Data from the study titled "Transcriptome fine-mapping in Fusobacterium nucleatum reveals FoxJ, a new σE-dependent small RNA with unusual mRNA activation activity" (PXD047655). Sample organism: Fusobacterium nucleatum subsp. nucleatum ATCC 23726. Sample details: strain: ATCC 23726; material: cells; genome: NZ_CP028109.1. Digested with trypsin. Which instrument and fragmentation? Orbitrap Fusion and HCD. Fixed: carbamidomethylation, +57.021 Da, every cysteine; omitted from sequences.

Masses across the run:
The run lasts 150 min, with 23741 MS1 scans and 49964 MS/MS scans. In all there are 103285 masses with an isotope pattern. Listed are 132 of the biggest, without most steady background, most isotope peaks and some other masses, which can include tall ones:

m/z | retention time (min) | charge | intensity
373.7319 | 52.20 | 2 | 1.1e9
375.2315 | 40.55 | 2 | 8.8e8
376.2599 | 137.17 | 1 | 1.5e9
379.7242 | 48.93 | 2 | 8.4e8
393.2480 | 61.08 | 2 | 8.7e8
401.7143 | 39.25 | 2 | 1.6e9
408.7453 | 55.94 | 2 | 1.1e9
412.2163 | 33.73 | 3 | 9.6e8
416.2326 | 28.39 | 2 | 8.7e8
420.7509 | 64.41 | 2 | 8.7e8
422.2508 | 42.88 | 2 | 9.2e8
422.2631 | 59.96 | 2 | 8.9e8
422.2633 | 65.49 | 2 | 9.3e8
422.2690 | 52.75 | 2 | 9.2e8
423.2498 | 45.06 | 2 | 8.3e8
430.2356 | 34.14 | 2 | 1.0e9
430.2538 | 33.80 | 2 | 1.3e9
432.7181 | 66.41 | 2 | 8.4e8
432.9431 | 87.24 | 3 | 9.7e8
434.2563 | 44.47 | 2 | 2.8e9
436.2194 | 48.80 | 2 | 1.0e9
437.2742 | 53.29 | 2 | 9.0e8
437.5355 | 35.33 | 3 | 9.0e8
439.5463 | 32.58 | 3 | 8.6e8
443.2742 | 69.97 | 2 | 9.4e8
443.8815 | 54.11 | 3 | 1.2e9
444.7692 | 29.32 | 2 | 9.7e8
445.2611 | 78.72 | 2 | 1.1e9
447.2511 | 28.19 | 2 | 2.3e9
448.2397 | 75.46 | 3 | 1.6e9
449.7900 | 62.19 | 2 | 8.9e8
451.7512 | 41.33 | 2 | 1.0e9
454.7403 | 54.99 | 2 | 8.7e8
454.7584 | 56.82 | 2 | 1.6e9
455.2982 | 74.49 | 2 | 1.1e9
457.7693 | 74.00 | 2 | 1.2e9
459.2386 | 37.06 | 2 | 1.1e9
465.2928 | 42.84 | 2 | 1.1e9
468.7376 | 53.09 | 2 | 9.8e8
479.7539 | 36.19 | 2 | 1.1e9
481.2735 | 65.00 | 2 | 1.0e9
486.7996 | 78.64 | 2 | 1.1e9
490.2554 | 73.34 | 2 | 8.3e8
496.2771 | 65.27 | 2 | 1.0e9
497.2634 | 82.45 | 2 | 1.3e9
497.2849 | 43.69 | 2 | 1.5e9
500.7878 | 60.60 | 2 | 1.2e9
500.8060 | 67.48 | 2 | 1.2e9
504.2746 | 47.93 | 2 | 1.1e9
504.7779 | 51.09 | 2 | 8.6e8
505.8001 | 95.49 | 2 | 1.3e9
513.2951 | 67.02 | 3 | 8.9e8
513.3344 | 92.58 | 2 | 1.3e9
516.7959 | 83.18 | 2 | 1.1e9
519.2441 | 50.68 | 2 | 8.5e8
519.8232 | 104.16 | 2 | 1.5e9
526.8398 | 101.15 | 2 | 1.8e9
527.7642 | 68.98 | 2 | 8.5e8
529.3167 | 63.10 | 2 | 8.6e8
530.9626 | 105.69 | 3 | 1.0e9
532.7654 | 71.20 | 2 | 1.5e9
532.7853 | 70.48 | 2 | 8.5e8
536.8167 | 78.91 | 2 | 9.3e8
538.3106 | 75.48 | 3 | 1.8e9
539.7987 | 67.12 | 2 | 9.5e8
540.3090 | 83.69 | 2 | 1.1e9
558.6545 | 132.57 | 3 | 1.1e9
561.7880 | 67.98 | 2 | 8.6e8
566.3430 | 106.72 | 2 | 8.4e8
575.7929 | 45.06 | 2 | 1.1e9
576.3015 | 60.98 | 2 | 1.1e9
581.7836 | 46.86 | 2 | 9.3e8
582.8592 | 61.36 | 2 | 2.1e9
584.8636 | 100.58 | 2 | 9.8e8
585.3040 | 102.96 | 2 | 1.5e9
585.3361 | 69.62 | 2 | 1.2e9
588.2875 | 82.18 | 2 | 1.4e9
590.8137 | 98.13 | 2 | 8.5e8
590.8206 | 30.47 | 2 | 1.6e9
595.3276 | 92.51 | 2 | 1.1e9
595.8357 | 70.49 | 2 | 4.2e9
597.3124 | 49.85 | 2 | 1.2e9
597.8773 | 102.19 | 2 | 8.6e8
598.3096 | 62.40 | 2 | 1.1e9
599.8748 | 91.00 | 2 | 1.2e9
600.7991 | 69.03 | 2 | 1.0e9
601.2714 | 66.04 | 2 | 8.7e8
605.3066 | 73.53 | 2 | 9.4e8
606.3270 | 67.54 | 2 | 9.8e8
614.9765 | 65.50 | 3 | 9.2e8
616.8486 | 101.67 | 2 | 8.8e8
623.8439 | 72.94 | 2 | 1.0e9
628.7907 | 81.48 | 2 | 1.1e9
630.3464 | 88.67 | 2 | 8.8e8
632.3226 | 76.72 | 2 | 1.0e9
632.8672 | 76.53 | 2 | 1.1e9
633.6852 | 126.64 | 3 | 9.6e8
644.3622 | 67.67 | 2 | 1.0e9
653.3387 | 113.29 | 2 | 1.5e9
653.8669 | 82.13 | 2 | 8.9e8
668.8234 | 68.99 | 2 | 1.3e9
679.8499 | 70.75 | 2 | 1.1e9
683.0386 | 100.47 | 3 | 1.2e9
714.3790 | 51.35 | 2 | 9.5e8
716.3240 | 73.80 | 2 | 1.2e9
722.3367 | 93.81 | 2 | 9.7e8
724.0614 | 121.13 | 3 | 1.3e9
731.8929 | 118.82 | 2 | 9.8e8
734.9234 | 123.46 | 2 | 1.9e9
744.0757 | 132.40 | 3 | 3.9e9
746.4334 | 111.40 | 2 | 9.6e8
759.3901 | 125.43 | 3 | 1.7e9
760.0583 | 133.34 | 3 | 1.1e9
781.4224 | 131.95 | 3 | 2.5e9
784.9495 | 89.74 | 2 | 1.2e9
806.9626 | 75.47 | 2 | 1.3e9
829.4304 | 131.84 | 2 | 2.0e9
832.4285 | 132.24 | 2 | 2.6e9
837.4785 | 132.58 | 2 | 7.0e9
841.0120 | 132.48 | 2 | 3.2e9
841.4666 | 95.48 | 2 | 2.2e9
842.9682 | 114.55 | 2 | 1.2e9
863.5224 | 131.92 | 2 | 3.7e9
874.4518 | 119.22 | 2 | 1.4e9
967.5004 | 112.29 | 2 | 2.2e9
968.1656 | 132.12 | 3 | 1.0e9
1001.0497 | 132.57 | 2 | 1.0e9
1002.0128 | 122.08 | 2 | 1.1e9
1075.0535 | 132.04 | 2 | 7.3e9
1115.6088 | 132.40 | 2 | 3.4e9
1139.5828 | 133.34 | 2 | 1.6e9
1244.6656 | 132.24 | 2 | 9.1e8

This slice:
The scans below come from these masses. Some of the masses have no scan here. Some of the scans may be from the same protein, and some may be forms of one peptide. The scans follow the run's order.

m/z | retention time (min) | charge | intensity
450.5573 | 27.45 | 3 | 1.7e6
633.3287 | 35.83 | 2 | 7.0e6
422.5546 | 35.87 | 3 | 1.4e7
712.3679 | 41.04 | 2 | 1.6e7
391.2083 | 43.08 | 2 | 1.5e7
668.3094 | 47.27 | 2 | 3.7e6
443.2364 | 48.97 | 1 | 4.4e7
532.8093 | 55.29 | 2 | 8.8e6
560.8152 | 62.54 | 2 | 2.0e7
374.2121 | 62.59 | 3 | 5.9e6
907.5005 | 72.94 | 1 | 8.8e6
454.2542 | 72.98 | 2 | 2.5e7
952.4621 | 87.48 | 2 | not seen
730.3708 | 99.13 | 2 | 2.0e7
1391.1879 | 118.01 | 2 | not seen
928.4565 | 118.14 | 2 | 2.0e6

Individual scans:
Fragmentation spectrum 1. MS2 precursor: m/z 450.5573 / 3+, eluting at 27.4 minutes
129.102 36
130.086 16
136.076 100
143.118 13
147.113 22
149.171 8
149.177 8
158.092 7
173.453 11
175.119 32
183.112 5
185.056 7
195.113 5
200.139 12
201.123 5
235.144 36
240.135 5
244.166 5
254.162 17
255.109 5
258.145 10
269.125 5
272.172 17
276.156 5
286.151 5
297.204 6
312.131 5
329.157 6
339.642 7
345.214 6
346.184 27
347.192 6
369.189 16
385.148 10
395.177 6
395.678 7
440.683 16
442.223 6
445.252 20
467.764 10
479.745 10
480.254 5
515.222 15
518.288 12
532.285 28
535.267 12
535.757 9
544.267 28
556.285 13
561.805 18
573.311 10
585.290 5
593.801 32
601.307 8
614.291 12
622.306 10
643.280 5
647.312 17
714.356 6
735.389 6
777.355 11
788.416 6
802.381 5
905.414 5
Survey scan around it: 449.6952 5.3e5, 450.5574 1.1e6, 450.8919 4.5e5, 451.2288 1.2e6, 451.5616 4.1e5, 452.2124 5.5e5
Assignments: 136.076 [imm Y], 235.144 [a2], 593.801 [y10^2], 175.119 [y1], 544.267 [y9^2], 346.184 [y3], 445.252 [y4], 515.222 [ERND internal], 556.285 [y5-NH3], 777.355 [b6], 573.311 [y5], 479.745 [y8^2], 535.757 [y9-NH3^2], 158.092 [y1-NH3], 329.157 [y3-NH3], 905.414 [b7], 802.381 [y7], 585.290 [y10-NH3^2], 286.151 [ER internal]
Rank 1: YVERNDQVGNR - confident, 99%
Source protein: Outer membrane protein (HMPREF0397_1296, D5RDL1)

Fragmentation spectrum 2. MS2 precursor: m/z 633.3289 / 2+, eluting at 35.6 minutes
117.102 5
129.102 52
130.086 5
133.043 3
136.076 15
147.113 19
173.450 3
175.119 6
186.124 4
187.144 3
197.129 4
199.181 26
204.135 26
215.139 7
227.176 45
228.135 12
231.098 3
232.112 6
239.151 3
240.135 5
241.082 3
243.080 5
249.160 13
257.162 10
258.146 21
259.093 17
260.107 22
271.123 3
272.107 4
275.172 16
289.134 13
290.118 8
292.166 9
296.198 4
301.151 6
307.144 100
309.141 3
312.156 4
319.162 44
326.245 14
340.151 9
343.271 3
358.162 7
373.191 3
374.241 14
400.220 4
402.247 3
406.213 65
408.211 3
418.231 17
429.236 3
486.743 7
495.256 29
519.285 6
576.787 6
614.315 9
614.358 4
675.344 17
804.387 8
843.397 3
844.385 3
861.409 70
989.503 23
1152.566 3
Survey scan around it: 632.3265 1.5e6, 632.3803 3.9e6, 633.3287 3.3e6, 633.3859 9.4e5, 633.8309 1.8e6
Assignments: 861.409 [y8], 495.256 [y9^2], 989.503 [y9], 675.344 [y6], 136.076 [imm Y], 249.160 [a2], 804.387 [y7], 486.743 [y9-NH3^2], 576.787 [y10^2], 301.151 [y5-NH3^2], 175.119 [y1], 402.247 [y3], 844.385 [y8-NH3], 1152.566 [y10], 843.397 [y8-H2O]
Rank 1: IYKGEGSENLR - confident, 99%
Source protein: Outer membrane protein (HMPREF0397_1296, D5RDL1)

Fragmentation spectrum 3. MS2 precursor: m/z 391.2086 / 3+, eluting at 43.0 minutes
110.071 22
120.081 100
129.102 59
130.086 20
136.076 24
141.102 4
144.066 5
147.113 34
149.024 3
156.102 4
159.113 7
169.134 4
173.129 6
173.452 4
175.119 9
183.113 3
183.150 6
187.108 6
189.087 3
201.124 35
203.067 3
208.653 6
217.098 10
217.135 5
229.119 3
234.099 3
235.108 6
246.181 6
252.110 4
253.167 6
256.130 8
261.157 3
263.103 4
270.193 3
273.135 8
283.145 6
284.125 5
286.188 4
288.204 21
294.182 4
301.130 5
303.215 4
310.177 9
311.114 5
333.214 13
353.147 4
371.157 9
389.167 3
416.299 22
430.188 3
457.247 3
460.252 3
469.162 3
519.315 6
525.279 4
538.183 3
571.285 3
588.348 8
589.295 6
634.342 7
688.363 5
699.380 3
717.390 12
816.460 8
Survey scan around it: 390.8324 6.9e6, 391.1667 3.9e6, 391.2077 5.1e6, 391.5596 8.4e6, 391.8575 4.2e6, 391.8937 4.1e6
Assignments: 129.102 [y1-H2O], 147.113 [y1], 136.076 [imm Y], 130.086 [y1-NH3], 310.177 [y2], 699.380 [b6], 571.285 [b5]
Rank 1: DKVNNKYYK - fairly confident, 85% / something else - doubtful, 15%
Source protein: RNA polymerase sigma-54 factor (HMPREF3221_01757, A0A133NQY3)
Likely co-fragmented peptide: DIKVEGDLRK, 3+, precursor 391.56. Ions: 229.119 [b2], 303.215 [y2], 416.299 [y3], 588.348 [y5], 717.390 [y6], 816.460 [y7]

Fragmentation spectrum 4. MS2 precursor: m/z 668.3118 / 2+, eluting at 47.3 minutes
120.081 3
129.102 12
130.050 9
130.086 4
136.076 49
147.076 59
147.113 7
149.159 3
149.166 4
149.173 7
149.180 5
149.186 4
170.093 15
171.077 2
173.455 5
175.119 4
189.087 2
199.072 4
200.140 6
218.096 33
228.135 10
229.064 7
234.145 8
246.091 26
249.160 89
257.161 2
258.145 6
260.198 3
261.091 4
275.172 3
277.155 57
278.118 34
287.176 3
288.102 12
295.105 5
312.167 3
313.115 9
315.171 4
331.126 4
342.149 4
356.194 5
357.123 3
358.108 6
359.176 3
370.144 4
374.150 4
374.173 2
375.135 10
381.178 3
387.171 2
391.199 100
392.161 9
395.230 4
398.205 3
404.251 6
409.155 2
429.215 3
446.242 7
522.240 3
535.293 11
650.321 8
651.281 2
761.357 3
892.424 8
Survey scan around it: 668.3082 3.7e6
Assignments: 129.102 [y1-H2O], 535.293 [y5], 313.115 [b3-H2O], 650.321 [y6], 892.424 [y8], 234.145 [y2], 147.113 [y1], 404.251 [y4], 199.072 [b2-H2O], 331.126 [b3], 130.086 [y1-NH3], 761.357 [y7-NH3], 381.178 [y7-NH3^2], 189.087 [a2]
Rank 1: ESNINQN(+0.98)MGLSK - fairly confident, 90%
Source protein: Outer membrane protein (HMPREF0397_1296, D5RDL1)

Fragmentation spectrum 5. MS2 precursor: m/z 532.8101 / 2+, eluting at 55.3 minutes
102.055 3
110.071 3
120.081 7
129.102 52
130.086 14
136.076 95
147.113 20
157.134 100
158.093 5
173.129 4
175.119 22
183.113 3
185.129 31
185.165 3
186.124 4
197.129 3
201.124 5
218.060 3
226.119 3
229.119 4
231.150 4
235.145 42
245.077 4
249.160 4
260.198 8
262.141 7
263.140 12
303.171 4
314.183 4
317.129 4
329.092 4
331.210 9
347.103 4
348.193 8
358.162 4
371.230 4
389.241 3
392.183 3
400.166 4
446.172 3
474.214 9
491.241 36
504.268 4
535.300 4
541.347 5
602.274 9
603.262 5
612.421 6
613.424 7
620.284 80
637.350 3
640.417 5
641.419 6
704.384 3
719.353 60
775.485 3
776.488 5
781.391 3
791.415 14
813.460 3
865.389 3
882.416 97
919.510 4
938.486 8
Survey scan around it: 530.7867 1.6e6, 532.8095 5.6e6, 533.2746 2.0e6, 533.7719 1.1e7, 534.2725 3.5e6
Assignments: none
Rank 1: no reliable match

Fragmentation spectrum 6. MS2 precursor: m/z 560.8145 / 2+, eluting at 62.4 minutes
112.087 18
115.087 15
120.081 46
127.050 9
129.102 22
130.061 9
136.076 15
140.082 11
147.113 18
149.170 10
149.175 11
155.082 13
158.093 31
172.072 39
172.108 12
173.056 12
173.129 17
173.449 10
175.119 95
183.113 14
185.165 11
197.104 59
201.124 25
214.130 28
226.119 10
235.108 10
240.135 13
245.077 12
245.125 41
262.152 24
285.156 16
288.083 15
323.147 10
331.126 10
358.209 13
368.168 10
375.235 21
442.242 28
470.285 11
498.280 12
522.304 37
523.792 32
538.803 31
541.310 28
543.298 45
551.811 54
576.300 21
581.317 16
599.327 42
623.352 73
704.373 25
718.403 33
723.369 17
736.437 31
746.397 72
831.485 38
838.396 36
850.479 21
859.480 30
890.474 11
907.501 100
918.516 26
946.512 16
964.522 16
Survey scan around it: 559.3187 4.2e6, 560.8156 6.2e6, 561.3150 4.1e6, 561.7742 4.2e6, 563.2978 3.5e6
Assignments: 907.501 [y8], 175.119 [y1], 623.352 [y5], 746.397 [b7], 197.104 [b2-NH3], 551.811 [precursor-H2O^2], 120.081 [imm F], 599.327 [b6], 245.125 [y2-NH3], 831.485 [a8], 522.304 [y4], 718.403 [a7], 523.792 [y9-NH3^2], 158.093 [y1-NH3], 736.437 [y6], 859.480 [b8], 214.130 [b2], 918.516 [a9], 201.124 [LS internal], 262.152 [y2], 850.479 [y7], 375.235 [y3], 112.087 [imm R-NH3], 173.129 [LS-CO internal], 581.317 [b6-H2O], 946.512 [b9], 183.113 [LS-H2O internal], 358.209 [y3-NH3], 498.280 [b5], 470.285 [a5], 890.474 [y8-NH3], 368.168 [b4-NH3]
Rank 1: GRGNLTFLSR - confident, 99%
Source protein: Outer membrane protein (HMPREF0397_1296, D5RDL1)
Likely co-fragmented peptide: NGIDFSENVK, 2+, precursor 561.78. Ions: 147.113 [y1], 172.072 [b2], 285.156 [b3], 576.300 [y5], 723.369 [y6], 838.396 [y7]

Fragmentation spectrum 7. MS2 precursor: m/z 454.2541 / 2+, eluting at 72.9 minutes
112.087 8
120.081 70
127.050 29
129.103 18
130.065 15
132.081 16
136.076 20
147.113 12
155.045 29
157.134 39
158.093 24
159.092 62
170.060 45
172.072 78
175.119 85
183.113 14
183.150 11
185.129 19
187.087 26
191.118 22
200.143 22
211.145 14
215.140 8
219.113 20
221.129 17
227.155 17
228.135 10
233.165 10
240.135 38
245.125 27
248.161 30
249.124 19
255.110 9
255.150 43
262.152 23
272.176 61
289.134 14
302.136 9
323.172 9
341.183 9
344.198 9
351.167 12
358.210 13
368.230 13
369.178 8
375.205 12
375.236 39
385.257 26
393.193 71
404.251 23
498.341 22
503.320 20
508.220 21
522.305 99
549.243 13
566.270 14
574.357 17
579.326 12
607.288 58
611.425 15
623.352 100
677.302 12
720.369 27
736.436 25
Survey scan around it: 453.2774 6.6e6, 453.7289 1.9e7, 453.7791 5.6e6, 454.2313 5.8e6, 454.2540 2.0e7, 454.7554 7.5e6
Against scan 6, the neutral mass is about 213.12 Da lighter. The peaks in common include scan 6's y1, y2, y3, y4, y5 and y6.
Assignments: 623.352 [y5], 522.305 [y4], 175.119 [y1], 172.072 [b2], 120.081 [imm F], 375.236 [y3], 155.045 [b2-NH3], 245.125 [y2-NH3], 736.436 [y6], 158.093 [y1-NH3], 262.152 [y2], 358.210 [y3-NH3], 112.087 [imm R-NH3], 369.178 [b4-NH3]
Rank 1: GNLTFLSR - confident, 99%
Source protein: Outer membrane protein (HMPREF0397_1296, D5RDL1)
Likely co-fragmented peptide: WIVDSMR, 2+, precursor 453.73. Ions: 393.193 [y3], 508.220 [y4], 607.288 [y5], 720.369 [y6]

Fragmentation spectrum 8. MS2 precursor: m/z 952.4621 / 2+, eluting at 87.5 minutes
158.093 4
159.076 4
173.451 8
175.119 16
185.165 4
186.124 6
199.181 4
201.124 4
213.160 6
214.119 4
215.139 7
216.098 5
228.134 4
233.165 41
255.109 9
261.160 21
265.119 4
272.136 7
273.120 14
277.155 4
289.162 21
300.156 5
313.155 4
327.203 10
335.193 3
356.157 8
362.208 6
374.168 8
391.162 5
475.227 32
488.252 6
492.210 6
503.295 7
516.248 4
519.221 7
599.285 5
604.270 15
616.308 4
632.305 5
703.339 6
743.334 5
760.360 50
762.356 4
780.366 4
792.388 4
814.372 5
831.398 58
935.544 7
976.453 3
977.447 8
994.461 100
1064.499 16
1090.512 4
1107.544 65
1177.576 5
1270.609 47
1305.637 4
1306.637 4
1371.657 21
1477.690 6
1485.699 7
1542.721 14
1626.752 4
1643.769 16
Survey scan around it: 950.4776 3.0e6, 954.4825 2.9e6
Assignments: 994.461 [y9], 1107.544 [y10], 831.398 [y8], 760.360 [y7], 1270.609 [y11], 233.165 [a2], 475.227 [y4], 261.160 [b2], 1371.657 [y12], 289.162 [y2], 175.119 [y1], 1643.769 [y15], 604.270 [y5], 273.120 [TGN internal], 1542.721 [y14], 255.109 [TGN-H2O internal], 374.168 [TGNT internal], 1485.699 [y13], 215.139 [LT internal], 272.136 [y2-NH3], 362.208 [b3], 703.339 [y6], 743.334 [y7-NH3], 216.098 [NT internal], 814.372 [y8-NH3], 265.119 [TY internal], 616.308 [b6-H2O], 158.093 [y1-NH3], 277.155 [YL internal], 1626.752 [y15-NH3], 159.076 [TG internal], 516.248 [b5-NH3], 228.134 [AGV internal], 1090.512 [y10-NH3], 976.453 [y9-H2O]
Rank 1: FLTGNTYLYAGVEGENR - confident, 99%
Source protein: Outer membrane protein (HMPREF0397_1296, D5RDL1)

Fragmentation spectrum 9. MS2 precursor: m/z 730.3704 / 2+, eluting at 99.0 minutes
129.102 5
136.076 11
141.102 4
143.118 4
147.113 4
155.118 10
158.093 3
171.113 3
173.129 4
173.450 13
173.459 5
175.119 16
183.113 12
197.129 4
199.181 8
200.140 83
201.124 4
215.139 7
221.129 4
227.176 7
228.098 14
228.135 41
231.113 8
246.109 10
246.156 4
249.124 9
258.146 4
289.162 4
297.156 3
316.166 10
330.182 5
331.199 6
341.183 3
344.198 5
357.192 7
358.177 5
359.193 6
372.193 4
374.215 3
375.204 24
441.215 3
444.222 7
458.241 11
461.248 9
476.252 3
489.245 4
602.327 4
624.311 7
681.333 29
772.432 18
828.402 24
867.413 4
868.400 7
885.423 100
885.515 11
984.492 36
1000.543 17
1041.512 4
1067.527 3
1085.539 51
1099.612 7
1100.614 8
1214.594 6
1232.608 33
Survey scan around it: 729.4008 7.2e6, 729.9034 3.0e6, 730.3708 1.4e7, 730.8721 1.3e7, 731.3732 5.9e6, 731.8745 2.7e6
Assignments: 885.423 [y8], 200.140 [a2], 1085.539 [y10], 228.135 [b2], 984.492 [y9], 1232.608 [y11], 681.333 [y6], 375.204 [b3], 828.402 [y7], 175.119 [y1], 183.113 [TV-H2O internal], 136.076 [imm Y], 458.241 [b4-H2O], 249.124 [FT internal], 461.248 [y4], 231.113 [FT-H2O internal], 624.311 [y5], 444.222 [y4-NH3], 868.400 [y8-NH3], 357.192 [b3-H2O], 1214.594 [b11], 358.177 [b3-NH3], 258.146 [TVG internal], 867.413 [y8-H2O], 173.129 [TV-CO internal], 201.124 [TV internal], 246.156 [y2], 221.129 [FT-CO internal], 1067.527 [y10-H2O], 374.215 [y3], 476.252 [b4], 158.093 [y1-NH3]
Rank 1: NLFTVGFGYSQAR - confident, 99%
Source protein: Outer membrane protein (HMPREF0397_1296, D5RDL1)

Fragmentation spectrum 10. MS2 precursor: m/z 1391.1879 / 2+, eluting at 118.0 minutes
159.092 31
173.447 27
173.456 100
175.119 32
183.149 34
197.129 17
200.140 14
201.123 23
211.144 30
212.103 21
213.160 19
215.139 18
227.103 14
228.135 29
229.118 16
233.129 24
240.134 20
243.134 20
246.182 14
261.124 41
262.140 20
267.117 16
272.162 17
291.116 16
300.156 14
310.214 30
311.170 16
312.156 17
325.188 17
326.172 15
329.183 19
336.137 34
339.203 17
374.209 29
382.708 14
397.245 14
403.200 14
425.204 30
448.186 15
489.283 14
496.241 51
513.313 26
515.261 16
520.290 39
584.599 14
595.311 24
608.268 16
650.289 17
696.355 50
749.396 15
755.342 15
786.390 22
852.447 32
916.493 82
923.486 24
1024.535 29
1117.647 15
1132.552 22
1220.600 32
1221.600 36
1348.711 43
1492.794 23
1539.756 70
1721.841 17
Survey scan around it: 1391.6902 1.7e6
Assignments: 496.241 [y4], 696.355 [y6], 1348.711 [y13], 336.137 [b3], 852.447 [y8], 425.204 [y3], 228.135 [AGV internal], 1024.535 [y10], 923.486 [y9], 595.311 [y5], 262.140 [y2], 329.183 [NIT internal], 272.162 [IGT internal], 325.188 [PNI internal], 311.170 [NIT-H2O internal], 403.200 [MIGT internal]
Rank 1: GFMIGTTSNFVDYPNITAGVTVAYDK - fairly confident, 90%
Source protein: Outer membrane protein (HMPREF0397_1296, D5RDL1)

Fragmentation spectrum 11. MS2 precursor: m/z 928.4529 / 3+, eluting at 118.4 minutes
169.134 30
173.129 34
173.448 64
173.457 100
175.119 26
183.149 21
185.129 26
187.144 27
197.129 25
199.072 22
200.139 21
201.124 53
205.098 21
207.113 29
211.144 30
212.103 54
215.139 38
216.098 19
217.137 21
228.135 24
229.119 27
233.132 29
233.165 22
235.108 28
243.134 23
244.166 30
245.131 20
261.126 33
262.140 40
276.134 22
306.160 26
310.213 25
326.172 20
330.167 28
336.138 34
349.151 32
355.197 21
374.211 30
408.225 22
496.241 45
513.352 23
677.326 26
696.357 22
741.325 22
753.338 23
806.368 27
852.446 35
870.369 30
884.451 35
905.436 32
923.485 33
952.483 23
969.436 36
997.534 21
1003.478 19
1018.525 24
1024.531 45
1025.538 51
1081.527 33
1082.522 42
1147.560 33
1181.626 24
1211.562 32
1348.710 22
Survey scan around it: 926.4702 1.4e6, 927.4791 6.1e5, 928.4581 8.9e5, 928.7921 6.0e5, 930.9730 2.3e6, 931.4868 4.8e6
Assignments: 1025.538 [y10 iso1], 496.241 [y4], 1024.531 [y10], 262.140 [y2], 852.446 [y8], 336.138 [b3], 923.485 [y9], 1348.710 [y13], 696.357 [y6], 205.098 [b2]
Rank 1: GFMIGTTSNFVDYPNITAGVTVAYDK as its M+2 isotope - leaning, 65% / GFMIGTTSN(+0.98)FVDYPNITAGVTVAYDK as its M+1 isotope - doubtful, 20%
Source protein: Outer membrane protein (HMPREF0397_1296, D5RDL1)

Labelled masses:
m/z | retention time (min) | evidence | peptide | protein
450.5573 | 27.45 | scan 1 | YVERNDQVGNR | Outer membrane protein (D5RDL1)
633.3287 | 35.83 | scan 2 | IYKGEGSENLR | Outer membrane protein (D5RDL1)
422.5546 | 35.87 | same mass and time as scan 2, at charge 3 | IYKGEGSENLR | Outer membrane protein (D5RDL1)
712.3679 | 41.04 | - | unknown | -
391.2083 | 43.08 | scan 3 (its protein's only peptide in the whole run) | DKVNNKYYK | RNA polymerase sigma-54 factor (A0A133NQY3) (rests on one peptide)
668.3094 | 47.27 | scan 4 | ESNINQN(+0.98)MGLSK | Outer membrane protein (D5RDL1)
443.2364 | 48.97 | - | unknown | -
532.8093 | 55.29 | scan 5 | unknown | -
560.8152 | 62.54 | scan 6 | GRGNLTFLSR | Outer membrane protein (D5RDL1)
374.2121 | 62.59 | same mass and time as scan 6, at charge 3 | GRGNLTFLSR | Outer membrane protein (D5RDL1)
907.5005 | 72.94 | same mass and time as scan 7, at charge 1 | GNLTFLSR | Outer membrane protein (D5RDL1)
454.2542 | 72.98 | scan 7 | GNLTFLSR | Outer membrane protein (D5RDL1)
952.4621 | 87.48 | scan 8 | FLTGNTYLYAGVEGENR | Outer membrane protein (D5RDL1)
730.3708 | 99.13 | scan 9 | NLFTVGFGYSQAR | Outer membrane protein (D5RDL1)
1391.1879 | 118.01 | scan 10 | GFMIGTTSNFVDYPNITAGVTVAYDK | Outer membrane protein (D5RDL1)
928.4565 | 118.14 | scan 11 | GFMIGTTSNFVDYPNITAGVTVAYDK as its M+2 isotope (uncertain) | Outer membrane protein (D5RDL1)

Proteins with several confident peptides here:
- Scans 1, 2, 4, 6, 7, 8, 9, 10 and 11: 8 peptides of Outer membrane protein (HMPREF0397_1296, D5RDL1). These scans cover residues 19-29, 36-47, 69-94, 122-134, 150-177 and 215-224 of its 260 residues.